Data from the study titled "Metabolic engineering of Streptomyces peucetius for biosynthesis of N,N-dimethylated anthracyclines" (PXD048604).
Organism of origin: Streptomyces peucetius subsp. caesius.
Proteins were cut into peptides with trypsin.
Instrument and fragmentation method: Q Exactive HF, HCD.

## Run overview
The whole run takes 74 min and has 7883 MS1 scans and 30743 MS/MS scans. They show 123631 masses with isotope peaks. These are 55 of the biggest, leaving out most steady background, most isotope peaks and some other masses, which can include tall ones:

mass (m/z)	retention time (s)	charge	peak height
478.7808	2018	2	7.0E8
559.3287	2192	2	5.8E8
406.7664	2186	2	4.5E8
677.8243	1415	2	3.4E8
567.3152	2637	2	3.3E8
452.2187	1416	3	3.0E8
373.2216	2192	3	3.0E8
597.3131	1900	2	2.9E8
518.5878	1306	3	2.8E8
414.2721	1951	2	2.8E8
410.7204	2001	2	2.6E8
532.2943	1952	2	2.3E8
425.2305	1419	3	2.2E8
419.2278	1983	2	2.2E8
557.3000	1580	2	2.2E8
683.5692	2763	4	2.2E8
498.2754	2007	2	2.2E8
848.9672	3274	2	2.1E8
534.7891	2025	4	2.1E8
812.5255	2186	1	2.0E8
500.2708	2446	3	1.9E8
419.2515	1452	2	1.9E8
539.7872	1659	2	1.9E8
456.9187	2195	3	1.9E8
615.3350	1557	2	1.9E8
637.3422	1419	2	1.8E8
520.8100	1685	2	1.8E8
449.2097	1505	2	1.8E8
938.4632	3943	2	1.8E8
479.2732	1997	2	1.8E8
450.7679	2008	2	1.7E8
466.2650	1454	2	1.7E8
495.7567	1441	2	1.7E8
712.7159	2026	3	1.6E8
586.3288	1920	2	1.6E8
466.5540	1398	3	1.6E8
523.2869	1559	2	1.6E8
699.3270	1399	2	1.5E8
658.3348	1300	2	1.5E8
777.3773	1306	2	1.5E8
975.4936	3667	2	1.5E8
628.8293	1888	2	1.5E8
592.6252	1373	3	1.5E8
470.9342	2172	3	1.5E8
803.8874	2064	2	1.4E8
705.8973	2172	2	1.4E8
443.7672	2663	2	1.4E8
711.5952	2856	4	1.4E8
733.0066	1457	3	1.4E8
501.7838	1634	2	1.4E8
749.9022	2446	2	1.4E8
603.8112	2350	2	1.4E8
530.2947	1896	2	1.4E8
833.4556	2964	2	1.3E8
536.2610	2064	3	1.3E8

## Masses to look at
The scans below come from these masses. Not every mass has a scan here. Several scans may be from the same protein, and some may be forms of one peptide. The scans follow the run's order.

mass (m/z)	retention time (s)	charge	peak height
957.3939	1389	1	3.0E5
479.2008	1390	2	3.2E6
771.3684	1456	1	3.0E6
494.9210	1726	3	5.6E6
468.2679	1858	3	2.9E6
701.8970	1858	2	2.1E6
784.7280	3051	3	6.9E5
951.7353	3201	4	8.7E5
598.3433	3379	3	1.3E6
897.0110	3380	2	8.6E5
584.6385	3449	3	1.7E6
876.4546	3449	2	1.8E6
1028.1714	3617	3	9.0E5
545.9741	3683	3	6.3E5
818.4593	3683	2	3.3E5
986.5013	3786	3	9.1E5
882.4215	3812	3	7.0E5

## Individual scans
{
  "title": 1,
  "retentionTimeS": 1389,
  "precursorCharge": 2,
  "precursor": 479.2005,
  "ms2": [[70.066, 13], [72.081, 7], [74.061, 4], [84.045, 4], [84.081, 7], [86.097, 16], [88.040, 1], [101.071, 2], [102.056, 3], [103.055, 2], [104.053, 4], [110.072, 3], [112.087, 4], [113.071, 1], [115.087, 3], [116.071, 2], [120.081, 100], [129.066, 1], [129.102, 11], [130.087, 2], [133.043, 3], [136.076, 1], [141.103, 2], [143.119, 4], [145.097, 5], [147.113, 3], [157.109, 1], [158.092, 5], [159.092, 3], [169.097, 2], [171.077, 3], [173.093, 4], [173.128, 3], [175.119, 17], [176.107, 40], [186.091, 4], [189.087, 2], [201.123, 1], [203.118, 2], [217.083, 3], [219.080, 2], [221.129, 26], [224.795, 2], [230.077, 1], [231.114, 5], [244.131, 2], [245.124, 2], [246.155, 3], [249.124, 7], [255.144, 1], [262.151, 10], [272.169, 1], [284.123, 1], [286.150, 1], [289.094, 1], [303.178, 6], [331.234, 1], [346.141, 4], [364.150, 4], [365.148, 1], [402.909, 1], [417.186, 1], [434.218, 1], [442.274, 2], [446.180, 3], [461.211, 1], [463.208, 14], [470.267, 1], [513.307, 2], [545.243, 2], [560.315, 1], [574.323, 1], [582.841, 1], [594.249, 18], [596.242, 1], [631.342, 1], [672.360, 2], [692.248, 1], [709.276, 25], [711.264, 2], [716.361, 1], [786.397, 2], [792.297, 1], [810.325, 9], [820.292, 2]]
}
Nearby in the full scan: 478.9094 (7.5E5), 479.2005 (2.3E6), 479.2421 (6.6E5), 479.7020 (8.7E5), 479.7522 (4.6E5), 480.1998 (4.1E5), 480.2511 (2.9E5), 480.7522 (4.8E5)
Best candidate: FTDMC[Carbamidomethyl]GAR
Match confidence: 0.99
Fragment ions: 74.061 is imm. T, 88.040 is imm. D, 101.071 is internal-GA-CO, 104.053 is imm. M, 112.087 is imm. R-NH3, 120.081 is imm. F, 129.066 is internal-GA, 133.043 is imm. C(cam), 157.109 is y1-H2O, 158.092 is y1-NH3, 175.119 is y1, 189.087 is internal-TD-CO, 217.083 is internal-TD, 221.129 is a2, 231.114 is b2-H2O, 246.155 is y2, 249.124 is b2, 286.150 is y3-NH3, 289.094 is internal-C[Carbamidomethyl]GA, 303.178 is y3, 346.141 is b3-H2O, 364.150 is b3, 446.180 is y4-NH3, 463.208 is y4, 594.249 is y5, 692.248 is y6-NH3, 709.276 is y6, 810.325 is y7

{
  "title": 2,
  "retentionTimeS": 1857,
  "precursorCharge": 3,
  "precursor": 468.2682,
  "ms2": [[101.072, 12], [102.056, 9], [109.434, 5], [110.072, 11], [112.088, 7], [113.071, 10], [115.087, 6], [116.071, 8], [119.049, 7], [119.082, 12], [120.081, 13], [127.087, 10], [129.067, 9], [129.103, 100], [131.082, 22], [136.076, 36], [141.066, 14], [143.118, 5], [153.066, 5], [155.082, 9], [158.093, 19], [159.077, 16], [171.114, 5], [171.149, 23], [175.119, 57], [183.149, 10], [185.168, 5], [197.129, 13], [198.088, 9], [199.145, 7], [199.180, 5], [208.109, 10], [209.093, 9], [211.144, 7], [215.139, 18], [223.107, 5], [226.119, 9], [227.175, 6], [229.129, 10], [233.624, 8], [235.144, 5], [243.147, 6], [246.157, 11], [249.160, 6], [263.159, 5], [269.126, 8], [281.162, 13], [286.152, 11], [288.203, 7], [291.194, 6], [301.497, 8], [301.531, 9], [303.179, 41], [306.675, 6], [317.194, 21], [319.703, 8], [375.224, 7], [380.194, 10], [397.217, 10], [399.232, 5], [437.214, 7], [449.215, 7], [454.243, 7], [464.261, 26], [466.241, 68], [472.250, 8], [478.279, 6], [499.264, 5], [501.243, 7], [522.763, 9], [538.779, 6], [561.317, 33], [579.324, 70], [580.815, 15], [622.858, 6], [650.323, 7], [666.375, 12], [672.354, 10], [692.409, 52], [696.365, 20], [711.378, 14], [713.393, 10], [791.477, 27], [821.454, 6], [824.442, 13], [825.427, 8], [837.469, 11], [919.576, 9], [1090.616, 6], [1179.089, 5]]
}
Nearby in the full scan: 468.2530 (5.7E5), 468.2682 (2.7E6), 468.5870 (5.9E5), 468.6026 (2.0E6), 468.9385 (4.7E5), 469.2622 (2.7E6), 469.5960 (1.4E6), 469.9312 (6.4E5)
Best candidate: ASGPGNKVILYGAR
Match confidence: 0.99
Fragment ions: 101.072 is internal-GA-CO, 112.088 is imm. R-NH3, 127.087 is internal-GP-CO, 129.067 is internal-GA, 131.082 is a2, 136.076 is imm. Y, 141.066 is b2-H2O, 155.082 is internal-GP, 158.093 is y1-NH3, 159.077 is b2, 175.119 is y1, 198.088 is b3-H2O, 199.180 is internal-IL-CO, 227.175 is internal-IL, 229.129 is y2-NH3, 233.624 is y4++, 243.147 is internal-NK, 246.157 is y2, 269.126 is internal-PGN, 286.152 is y3-NH3, 303.179 is y3, 397.217 is internal-PGNK, 399.232 is internal-GNKV, 449.215 is y4-NH3, 466.241 is y4, 579.324 is y5, 622.858 is y12++, 666.375 is y13++, 692.409 is y6, 711.378 is b8, 791.477 is y7, 919.576 is y8

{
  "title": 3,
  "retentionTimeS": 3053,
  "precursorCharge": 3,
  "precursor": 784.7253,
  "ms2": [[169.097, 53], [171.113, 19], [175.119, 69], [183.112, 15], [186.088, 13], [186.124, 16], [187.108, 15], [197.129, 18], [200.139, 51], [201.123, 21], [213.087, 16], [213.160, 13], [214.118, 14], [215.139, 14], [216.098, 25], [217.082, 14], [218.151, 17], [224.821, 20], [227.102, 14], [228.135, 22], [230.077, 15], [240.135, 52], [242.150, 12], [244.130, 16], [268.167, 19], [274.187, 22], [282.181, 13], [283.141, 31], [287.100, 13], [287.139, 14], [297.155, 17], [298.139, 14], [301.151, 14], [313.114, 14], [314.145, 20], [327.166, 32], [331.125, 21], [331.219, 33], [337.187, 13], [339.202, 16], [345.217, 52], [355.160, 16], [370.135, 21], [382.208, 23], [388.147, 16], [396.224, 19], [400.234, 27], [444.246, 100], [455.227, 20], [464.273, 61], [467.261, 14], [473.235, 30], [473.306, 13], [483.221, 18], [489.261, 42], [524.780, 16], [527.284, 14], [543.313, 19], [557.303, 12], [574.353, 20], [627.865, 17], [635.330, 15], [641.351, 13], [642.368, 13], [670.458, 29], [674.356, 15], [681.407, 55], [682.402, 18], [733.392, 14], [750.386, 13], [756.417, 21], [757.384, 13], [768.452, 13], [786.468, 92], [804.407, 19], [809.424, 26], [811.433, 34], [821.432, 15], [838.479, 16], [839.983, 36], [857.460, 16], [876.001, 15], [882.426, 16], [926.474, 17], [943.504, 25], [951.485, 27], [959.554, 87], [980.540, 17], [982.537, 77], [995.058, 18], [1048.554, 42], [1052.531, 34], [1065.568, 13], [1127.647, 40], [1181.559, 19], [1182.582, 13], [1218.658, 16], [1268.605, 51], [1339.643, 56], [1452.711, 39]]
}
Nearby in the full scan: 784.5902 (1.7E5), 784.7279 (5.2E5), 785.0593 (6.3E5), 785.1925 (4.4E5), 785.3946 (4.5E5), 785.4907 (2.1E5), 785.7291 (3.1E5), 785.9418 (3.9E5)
Best candidate: TGGDGIGGVSVLASETFDDTKPTK
Match confidence: 0.99
Fragment ions: 216.098 is b3, 313.114 is b4-H2O, 331.125 is b4, 345.217 is y3, 370.135 is b5-H2O, 388.147 is b5, 473.306 is y4, 483.221 is b6-H2O, 574.353 is y5, 804.407 is y7, 882.426 is b11-H2O, 926.474 is y18++, 951.485 is y8, 1052.531 is y9, 1181.559 is y10, 1268.605 is y11, 1339.643 is y12, 1452.711 is y13

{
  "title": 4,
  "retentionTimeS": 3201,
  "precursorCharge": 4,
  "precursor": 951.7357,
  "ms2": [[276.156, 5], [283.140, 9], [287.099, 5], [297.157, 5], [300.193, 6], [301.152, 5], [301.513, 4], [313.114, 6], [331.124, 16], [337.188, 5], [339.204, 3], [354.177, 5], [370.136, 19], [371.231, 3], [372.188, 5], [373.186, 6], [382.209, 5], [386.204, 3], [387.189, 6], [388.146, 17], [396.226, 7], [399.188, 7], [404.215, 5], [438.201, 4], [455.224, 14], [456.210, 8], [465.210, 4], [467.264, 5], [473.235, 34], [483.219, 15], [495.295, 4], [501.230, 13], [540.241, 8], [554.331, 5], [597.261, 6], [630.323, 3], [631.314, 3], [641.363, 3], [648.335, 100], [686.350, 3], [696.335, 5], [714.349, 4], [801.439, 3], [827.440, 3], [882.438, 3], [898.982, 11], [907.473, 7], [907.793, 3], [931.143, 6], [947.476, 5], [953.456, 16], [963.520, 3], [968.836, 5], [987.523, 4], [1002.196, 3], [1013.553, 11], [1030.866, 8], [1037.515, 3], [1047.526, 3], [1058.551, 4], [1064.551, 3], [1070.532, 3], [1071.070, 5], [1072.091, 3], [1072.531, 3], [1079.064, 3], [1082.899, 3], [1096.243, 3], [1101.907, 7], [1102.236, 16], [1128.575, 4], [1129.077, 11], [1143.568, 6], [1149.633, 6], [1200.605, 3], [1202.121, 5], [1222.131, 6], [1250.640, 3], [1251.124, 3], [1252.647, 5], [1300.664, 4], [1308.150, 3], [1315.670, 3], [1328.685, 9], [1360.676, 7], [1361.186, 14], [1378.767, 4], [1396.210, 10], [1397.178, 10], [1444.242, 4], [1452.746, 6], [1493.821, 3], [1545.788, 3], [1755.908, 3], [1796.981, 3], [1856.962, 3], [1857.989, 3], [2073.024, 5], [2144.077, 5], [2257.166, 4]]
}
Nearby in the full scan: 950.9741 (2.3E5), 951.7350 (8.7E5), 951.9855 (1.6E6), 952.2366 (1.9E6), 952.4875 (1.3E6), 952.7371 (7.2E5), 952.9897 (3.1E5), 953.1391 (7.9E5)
Compared with scan 3, this peptide measures about 1451.76 Da heavier. Recurring here: scan 3's b4 and b5. Shifted by that mass: scan 3's y3 to 1796.981 (y16 here).
Best candidate: TGGDGIGGVSVLASETFDDTKPTKRPAVQVGDPFQEK
Match confidence: 0.99
Fragment ions: 276.156 is y2, 287.099 is internal-GGDG, 300.193 is internal-SVL, 301.152 is internal-GGVS, 313.114 is b4-H2O, 331.124 is b4, 370.136 is b5-H2O, 371.231 is internal-SVLA, 373.186 is y6-H2O++, 386.204 is y3-H2O, 387.189 is y3-NH3, 388.146 is b5, 396.226 is internal-PAVQ, 404.215 is y3, 473.235 is a6, 483.219 is b6-H2O, 495.295 is internal-PAVQV, 501.230 is b6, 540.241 is b7-H2O, 597.261 is b8-H2O, 630.323 is y5-H2O, 631.314 is y5-NH3, 648.335 is y5, 686.350 is a9, 696.335 is b9-H2O, 714.349 is b9, 882.438 is b11-H2O, 898.982 is y16++, 907.473 is y24+++, 931.143 is y25+++, 947.476 is p-NH3++++, 968.836 is y26+++, 1013.553 is y18++, 1030.866 is y28+++, 1047.526 is y9, 1071.070 is y19++, 1082.899 is y30+++, 1101.907 is y31+++, 1102.236 is y31+++ isotope, 1128.575 is y20++, 1200.605 is y11-NH3, 1202.121 is y21++, 1252.647 is y22++, 1308.150 is y23-H2O++, 1360.676 is y24++, 1361.186 is y24++ isotope, 1396.210 is y25++, 1444.242 is y26-NH3++, 1452.746 is y26++, 1545.788 is y28++, 1755.908 is b35-H2O++, 1796.981 is y16

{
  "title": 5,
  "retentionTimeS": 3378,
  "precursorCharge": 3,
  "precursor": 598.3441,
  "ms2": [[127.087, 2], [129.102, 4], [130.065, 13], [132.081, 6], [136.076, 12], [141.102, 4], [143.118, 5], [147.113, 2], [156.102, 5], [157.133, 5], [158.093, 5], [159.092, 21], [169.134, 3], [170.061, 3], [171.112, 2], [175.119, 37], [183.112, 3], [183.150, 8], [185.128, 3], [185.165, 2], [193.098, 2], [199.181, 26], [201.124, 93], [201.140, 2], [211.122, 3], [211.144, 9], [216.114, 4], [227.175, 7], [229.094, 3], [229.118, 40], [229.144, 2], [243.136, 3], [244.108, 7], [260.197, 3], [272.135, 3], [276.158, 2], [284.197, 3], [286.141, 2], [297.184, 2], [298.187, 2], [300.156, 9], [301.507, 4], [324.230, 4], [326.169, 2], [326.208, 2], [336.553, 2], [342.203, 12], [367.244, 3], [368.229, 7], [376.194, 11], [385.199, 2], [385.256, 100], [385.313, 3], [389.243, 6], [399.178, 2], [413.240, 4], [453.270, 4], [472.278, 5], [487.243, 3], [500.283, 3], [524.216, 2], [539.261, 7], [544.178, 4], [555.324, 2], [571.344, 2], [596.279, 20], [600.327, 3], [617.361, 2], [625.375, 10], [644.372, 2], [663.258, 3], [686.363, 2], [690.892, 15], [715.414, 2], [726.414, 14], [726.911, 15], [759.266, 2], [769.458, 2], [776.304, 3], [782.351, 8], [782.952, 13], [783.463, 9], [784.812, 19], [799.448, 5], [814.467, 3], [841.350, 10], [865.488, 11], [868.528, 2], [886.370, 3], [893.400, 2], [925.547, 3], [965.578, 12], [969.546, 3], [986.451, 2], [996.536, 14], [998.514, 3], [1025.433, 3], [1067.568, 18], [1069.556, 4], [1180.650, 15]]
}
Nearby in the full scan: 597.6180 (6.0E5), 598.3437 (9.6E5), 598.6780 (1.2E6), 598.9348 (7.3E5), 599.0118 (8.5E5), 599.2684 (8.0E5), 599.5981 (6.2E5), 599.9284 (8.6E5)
Best candidate: DILAMGARPVAVVDPLR
Match confidence: 0.85
Runners-up: DIIAMGARPVAVVDPLR, probability 0.15
The sequence fits with Ile and with Leu.
Fragment ions for the first candidate: 143.118 is internal-VA-CO, 157.133 is internal-LA-CO, 158.093 is y1-NH3, 171.112 is internal-VA, 175.119 is y1, 183.150 is internal-PL-CO, 185.128 is internal-LA, 199.181 is internal-IL-CO, 201.124 is a2, 211.144 is internal-PL, 227.175 is internal-IL, 229.118 is b2, 326.169 is internal-DPL, 342.203 is b3, 367.244 is y3-H2O, 368.229 is y3-NH3, 385.256 is y3, 413.240 is b4, 500.283 is y4, 625.375 is y12++, 690.892 is y13++, 726.414 is y14++, 726.911 is y14++ isotope, 769.458 is y7, 782.952 is y15++, 868.528 is y8, 965.578 is y9

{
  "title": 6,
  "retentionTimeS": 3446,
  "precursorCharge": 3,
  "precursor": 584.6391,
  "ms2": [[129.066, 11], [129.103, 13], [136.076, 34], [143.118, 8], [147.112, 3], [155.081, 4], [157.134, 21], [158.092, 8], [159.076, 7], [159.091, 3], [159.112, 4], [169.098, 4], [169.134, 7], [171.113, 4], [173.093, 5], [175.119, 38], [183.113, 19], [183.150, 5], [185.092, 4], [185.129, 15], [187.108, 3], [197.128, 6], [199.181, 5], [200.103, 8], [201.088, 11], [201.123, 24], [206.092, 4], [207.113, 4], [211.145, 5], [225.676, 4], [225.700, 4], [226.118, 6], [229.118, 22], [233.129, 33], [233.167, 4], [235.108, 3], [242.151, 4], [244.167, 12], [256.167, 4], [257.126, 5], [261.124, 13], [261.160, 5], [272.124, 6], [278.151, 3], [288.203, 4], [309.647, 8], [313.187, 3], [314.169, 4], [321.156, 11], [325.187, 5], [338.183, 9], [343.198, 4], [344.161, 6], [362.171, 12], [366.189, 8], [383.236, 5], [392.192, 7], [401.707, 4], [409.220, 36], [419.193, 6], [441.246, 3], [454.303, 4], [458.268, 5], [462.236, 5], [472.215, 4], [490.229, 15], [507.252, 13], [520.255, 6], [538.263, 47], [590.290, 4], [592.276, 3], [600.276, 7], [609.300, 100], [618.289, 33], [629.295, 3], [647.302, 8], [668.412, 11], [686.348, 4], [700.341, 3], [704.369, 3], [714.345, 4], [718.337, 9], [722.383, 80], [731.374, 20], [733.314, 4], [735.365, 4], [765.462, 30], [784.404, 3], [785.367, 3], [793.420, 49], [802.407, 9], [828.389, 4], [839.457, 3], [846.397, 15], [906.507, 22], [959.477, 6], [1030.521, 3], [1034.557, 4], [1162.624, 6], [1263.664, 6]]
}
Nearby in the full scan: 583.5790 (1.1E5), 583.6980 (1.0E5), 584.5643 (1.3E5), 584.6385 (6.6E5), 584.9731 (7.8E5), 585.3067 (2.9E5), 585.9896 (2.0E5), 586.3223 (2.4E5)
Best candidate: LDPYTGAQLALAEAYR
Match confidence: 0.99
Fragment ions: 129.066 is internal-GA, 136.076 is imm. Y, 157.134 is internal-LA-CO, 158.092 is y1-NH3, 159.076 is internal-TG, 173.093 is internal-AE-CO, 175.119 is y1, 185.129 is internal-LA, 200.103 is internal-AQ, 201.088 is internal-AE, 201.123 is a2, 207.113 is internal-AY-CO, 229.118 is b2, 235.108 is internal-AY, 242.151 is internal-QL, 256.167 is internal-ALA, 257.126 is internal-GAQ, 261.124 is y4-NH3++, 272.124 is internal-AEA, 313.187 is internal-AQL, 314.169 is internal-LAE, 321.156 is y2-NH3, 338.183 is y2, 344.161 is internal-PYT-H2O, 362.171 is internal-PYT, 392.192 is y3-NH3, 409.220 is y3, 419.193 is internal-PYTG, 490.229 is internal-PYTGA, 520.255 is y4-H2O, 538.263 is y4, 592.276 is y5-NH3, 609.300 is y5, 618.289 is internal-PYTGAQ, 629.295 is b6-H2O, 647.302 is b6, 704.369 is y6-H2O, 718.337 is b7, 722.383 is y6, 793.420 is y7, 828.389 is b8-H2O, 846.397 is b8, 906.507 is y8, 959.477 is b9, 1030.521 is b10, 1034.557 is y9, 1162.624 is y11, 1263.664 is y12

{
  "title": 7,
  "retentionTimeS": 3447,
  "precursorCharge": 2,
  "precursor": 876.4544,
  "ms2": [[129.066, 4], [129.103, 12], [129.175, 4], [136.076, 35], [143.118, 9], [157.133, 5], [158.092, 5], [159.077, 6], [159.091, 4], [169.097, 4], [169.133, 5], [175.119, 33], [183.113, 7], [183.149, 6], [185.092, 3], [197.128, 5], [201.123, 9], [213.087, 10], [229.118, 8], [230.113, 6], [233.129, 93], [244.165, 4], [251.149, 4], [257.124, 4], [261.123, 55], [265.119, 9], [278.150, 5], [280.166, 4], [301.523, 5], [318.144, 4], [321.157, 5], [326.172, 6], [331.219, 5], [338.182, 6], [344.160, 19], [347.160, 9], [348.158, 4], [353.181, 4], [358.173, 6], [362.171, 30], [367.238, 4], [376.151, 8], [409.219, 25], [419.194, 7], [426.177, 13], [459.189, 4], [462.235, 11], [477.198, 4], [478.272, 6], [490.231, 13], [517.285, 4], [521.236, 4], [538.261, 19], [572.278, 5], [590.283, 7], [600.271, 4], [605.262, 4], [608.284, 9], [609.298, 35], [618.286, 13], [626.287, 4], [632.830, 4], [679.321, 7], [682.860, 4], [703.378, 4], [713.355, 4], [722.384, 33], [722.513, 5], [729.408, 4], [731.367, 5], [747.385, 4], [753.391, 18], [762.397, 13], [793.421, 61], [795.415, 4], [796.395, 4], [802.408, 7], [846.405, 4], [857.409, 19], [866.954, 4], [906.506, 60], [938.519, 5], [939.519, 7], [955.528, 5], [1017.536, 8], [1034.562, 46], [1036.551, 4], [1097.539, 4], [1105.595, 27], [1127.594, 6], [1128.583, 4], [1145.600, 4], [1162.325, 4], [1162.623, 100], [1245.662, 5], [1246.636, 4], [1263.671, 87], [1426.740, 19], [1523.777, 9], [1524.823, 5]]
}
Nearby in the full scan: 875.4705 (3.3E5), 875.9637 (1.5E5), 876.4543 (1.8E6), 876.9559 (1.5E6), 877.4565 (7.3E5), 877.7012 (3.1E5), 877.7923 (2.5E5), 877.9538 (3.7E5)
The same neutral mass as scan 6, at another charge and at about the same time. Shared peaks include scan 6's y4, y5, y6, y7, y8, y9, y11 and y12.
Best candidate: LDPYTGAQLALAEAYR
Match confidence: 0.99
Fragment ions: 129.066 is internal-GA, 136.076 is imm. Y, 158.092 is y1-NH3, 159.077 is internal-TG, 175.119 is y1, 185.092 is internal-DP-CO, 201.123 is a2, 213.087 is internal-DP, 229.118 is b2, 230.113 is internal-TGA, 233.129 is internal-PY-CO, 257.124 is internal-GAQ, 261.123 is internal-PY, 265.119 is internal-YT, 321.157 is y2-NH3, 326.172 is b3, 338.182 is y2, 344.160 is internal-PYT-H2O, 358.173 is internal-TGAQ, 362.171 is internal-PYT, 376.151 is internal-DPY, 409.219 is y3, 419.194 is internal-PYTG, 477.198 is internal-DPYT, 490.231 is internal-PYTGA, 521.236 is y4-NH3, 538.261 is y4, 572.278 is b5-H2O, 590.283 is b5, 609.298 is y5, 618.286 is internal-PYTGAQ, 722.384 is y6, 753.391 is y14-H2O++, 762.397 is y14++, 793.421 is y7, 846.405 is b8, 906.506 is y8, 1017.536 is y9-NH3, 1034.562 is y9, 1105.595 is y10, 1145.600 is y11-NH3, 1162.623 is y11, 1245.662 is y12-H2O, 1246.636 is y12-NH3, 1263.671 is y12, 1426.740 is y13, 1523.777 is y14

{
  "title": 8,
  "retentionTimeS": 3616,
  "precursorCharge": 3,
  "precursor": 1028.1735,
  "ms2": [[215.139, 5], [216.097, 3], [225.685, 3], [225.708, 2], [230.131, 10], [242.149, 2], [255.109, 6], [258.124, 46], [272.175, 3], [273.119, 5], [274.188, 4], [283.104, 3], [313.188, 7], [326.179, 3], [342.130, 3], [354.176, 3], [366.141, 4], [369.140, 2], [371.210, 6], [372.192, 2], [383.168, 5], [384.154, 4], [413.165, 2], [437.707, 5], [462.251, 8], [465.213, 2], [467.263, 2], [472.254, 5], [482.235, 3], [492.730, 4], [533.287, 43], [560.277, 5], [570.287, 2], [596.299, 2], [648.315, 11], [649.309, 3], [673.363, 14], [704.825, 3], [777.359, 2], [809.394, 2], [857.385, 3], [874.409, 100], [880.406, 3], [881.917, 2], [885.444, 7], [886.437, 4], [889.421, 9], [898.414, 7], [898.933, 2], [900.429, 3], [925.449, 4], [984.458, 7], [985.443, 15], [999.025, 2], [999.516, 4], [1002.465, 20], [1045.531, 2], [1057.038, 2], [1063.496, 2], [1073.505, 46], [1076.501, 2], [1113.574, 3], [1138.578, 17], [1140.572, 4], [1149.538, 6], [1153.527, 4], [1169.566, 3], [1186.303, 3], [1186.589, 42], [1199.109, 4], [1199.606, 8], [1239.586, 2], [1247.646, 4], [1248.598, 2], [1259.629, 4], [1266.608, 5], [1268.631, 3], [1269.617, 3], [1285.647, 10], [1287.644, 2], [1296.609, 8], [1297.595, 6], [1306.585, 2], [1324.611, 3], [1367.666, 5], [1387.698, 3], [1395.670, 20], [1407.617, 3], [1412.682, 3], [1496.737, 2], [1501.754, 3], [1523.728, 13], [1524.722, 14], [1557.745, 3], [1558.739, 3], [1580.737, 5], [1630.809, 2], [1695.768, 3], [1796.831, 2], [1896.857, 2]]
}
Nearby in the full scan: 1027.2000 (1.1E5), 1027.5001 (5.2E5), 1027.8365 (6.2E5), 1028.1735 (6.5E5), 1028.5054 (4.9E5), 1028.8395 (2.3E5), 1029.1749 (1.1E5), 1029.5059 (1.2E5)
Best candidate: AWITDQYDRFVQGNTVLAQPEDAGMVR as its M+2 isotope
Match confidence: 0.60
Runners-up: AWITDQYDRFVQGN[Deamidated]TVLAQPEDAGMVR as its M+1 isotope, probability 0.35
The 1 Da shift has two readings: isotope or deamidation.
Fragment ions for the first candidate: 215.139 is internal-IT, 216.097 is internal-NT, 230.131 is a2, 255.109 is internal-GNT-H2O, 258.124 is b2, 273.119 is internal-GNT, 274.188 is y2, 313.188 is internal-LAQ, 342.130 is internal-PED, 371.210 is b3, 413.165 is internal-PEDA, 437.707 is y8++, 462.251 is y4, 472.254 is b4, 492.730 is y9-H2O++, 533.287 is y5, 648.315 is y6, 777.359 is y7, 857.385 is y8-NH3, 874.409 is y8, 889.421 is b15-H2O++, 898.414 is b15++, 984.458 is y9-H2O, 985.443 is y9-NH3, 1002.465 is y9, 1073.505 is y10, 1149.538 is b9, 1169.566 is y11-NH3, 1186.589 is y11, 1268.631 is y12-NH3, 1285.647 is y12, 1296.609 is b10, 1367.666 is a11, 1395.670 is b11, 1496.737 is y26-NH3++, 1523.728 is b12, 1524.722 is b12 isotope, 1557.745 is y15, 1558.739 is y15 isotope, 1580.737 is b13

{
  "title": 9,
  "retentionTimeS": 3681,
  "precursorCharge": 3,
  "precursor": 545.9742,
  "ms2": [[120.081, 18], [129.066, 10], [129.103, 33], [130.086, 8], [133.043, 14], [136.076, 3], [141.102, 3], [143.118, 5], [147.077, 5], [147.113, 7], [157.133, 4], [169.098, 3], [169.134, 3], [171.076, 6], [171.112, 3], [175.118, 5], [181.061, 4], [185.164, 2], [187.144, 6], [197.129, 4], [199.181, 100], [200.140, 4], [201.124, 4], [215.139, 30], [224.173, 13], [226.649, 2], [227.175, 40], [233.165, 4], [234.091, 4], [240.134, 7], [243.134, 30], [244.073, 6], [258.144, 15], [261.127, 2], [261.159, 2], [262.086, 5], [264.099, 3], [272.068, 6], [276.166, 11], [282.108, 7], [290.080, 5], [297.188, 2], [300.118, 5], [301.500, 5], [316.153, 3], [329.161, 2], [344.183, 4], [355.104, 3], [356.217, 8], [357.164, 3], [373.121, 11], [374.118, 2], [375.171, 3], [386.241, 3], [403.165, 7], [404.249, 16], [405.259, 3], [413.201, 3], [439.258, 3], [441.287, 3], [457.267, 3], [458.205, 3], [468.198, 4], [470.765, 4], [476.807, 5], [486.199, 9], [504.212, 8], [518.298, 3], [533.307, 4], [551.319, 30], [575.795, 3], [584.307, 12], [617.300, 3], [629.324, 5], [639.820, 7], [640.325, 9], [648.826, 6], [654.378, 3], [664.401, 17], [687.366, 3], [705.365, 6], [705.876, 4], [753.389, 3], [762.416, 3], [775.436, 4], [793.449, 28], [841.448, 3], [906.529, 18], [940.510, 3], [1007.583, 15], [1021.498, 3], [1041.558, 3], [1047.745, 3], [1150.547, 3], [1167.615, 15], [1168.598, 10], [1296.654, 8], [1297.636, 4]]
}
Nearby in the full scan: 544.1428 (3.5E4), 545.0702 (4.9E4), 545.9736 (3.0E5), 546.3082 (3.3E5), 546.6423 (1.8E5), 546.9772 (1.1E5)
Best candidate: LLIEC[Carbamidomethyl]TLEIFKEK
Match confidence: 0.99
Fragment ions: 120.081 is imm. F, 129.103 is y1-H2O, 130.086 is y1-NH3, 133.043 is imm. C(cam), 147.113 is y1, 187.144 is internal-TL-CO, 197.129 is internal-TL-H2O, 199.181 is a2, 215.139 is internal-TL, 227.175 is b2, 233.165 is internal-IF-CO, 234.091 is internal-C[Carbamidomethyl]T-CO, 243.134 is internal-IE, 244.073 is internal-C[Carbamidomethyl]T-H2O, 258.144 is y2-H2O, 261.159 is internal-IF, 262.086 is internal-C[Carbamidomethyl]T, 272.068 is internal-EC[Carbamidomethyl]-H2O, 276.166 is y4++, 290.080 is internal-EC[Carbamidomethyl], 344.183 is internal-TLE, 356.217 is internal-LIE, 375.171 is internal-C[Carbamidomethyl]TL, 386.241 is y3-H2O, 403.165 is internal-IEC[Carbamidomethyl], 404.249 is y3, 457.267 is internal-TLEI, 504.212 is internal-IEC[Carbamidomethyl]T, 518.298 is internal-EIFK, 533.307 is y4-H2O, 551.319 is y4, 575.795 is y9-NH3++, 584.307 is y9++, 629.324 is b5, 639.820 is y10-H2O++, 640.325 is y10-NH3++, 648.826 is y10++, 664.401 is y5, 705.365 is y11++, 753.389 is y12-NH3++, 775.436 is y6-H2O, 793.449 is y6, 906.529 is y7, 1007.583 is y8, 1167.615 is y9, 1296.654 is y10

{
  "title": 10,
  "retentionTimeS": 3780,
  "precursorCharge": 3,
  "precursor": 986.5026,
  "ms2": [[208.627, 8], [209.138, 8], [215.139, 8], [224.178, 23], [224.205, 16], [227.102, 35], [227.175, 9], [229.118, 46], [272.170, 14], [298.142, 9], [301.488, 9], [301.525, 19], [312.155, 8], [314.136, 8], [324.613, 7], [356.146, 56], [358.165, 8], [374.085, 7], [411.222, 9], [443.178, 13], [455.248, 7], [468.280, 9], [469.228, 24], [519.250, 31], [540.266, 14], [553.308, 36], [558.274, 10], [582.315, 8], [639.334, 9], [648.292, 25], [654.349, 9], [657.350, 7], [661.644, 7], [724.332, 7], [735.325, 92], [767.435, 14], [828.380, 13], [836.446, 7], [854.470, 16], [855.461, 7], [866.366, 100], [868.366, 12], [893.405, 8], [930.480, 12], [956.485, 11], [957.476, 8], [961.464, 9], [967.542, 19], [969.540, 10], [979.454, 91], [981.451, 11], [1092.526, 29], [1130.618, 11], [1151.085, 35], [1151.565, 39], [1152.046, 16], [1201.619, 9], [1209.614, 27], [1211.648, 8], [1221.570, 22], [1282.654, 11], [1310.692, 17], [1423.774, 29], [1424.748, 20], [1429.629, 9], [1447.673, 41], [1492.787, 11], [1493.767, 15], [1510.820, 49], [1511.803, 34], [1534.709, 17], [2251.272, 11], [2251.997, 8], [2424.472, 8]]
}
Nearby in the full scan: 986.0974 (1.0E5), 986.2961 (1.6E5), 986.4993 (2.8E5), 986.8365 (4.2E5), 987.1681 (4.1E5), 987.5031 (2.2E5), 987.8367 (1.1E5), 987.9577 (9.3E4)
Best candidate: VELDTVPLRDATLSPEEILMSESQER
Match confidence: 0.99
Fragment ions: 215.139 is internal-TL, 227.102 is internal-PE, 227.175 is internal-IL, 229.118 is b2, 314.136 is internal-SPE, 356.146 is internal-PEE, 443.178 is internal-SPEE, 469.228 is internal-PEEI, 519.250 is y4, 540.266 is b5-H2O, 553.308 is internal-PLRDA, 558.274 is b5, 582.315 is internal-PEEIL, 639.334 is b6-H2O, 648.292 is y5, 657.350 is b6, 724.332 is y12++, 735.325 is y6, 866.366 is y7, 979.454 is y8, 1092.526 is y9, 1151.085 is y20++, 1221.570 is y10, 1310.692 is b12, 1423.774 is b13, 1447.673 is y12, 1492.787 is b14-H2O, 1493.767 is b14-NH3, 1510.820 is b14, 1534.709 is y13

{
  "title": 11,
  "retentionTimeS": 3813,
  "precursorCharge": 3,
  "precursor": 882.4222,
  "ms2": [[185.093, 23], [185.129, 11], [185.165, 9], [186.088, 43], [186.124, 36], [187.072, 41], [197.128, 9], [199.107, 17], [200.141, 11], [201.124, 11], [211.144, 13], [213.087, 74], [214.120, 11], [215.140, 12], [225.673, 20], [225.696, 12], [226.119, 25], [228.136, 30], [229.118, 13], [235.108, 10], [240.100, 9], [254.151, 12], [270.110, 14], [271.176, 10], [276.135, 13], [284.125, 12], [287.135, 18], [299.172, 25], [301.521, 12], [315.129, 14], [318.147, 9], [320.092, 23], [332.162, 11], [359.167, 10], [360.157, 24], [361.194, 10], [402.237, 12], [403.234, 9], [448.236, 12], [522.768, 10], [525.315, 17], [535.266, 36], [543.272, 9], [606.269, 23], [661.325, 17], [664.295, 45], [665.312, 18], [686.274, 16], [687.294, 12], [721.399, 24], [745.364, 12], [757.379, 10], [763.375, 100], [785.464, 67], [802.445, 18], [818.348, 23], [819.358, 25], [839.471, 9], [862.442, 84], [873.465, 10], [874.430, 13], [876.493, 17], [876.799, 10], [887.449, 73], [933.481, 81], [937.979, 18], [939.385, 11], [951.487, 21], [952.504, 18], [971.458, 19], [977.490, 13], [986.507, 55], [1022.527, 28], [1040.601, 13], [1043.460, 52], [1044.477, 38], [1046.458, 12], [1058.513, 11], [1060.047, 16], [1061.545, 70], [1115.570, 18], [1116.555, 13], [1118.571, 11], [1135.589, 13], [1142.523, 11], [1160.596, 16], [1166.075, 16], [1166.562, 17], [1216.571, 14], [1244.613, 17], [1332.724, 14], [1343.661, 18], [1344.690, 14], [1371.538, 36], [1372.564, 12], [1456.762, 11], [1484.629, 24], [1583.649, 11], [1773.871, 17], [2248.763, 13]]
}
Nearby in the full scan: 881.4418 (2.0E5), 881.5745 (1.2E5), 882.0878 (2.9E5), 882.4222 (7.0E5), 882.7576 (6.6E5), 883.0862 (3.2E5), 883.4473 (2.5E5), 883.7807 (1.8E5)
Best candidate: DGM[Oxidation]IDAAHDLSDGGLVQAVVESC[Carbamidomethyl]LR as its M+1 isotope
Match confidence: 0.90
Fragment ions: 228.136 is internal-GGL, 271.176 is y2-NH3, 299.172 is internal-VQA, 318.147 is internal-GM[Oxidation]I, 320.092 is b3, 448.236 is y3, 522.768 is y9-NH3++, 535.266 is y4, 664.295 is y5, 686.274 is b14++, 745.364 is y6-H2O, 763.375 is y6, 862.442 is y7, 933.481 is y8, 1061.545 is y9, 1160.596 is y10, 1371.538 is b14, 1484.629 is b15

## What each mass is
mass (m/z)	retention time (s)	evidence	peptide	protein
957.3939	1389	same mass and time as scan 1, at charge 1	FTDMC[Carbamidomethyl]GAR	purL
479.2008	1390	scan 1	FTDMC[Carbamidomethyl]GAR	purL
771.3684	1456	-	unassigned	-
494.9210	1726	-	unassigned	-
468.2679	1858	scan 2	ASGPGNKVILYGAR	purL
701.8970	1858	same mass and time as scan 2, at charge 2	ASGPGNKVILYGAR	purL
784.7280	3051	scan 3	TGGDGIGGVSVLASETFDDTKPTK	purL
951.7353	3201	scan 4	TGGDGIGGVSVLASETFDDTKPTKRPAVQVGDPFQEK	purL
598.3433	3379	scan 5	DILAMGARPVAVVDPLR	purL
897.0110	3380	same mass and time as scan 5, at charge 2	DILAMGARPVAVVDPLR	purL
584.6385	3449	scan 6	LDPYTGAQLALAEAYR	purL
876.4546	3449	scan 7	LDPYTGAQLALAEAYR	purL
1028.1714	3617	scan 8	AWITDQYDRFVQGNTVLAQPEDAGMVR as its M+2 isotope (uncertain)	purL
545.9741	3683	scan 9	LLIEC[Carbamidomethyl]TLEIFKEK	purL
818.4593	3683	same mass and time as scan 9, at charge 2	LLIEC[Carbamidomethyl]TLEIFKEK	purL
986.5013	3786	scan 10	VELDTVPLRDATLSPEEILMSESQER	purL
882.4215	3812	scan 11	DGM[Oxidation]IDAAHDLSDGGLVQAVVESC[Carbamidomethyl]LR as its M+1 isotope	purL

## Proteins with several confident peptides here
- Scans 1, 2, 3, 4, 5, 6, 7, 8, 9, 10 and 11: 10 peptides of Phosphoribosylformylglycinamidine synthase subunit PurL (purL, A0ABY6I7X6). These scans cover residues 126-142, 208-271, 301-326, 433-459, 481-496, 638-662 and 701-708 of its 749 residues.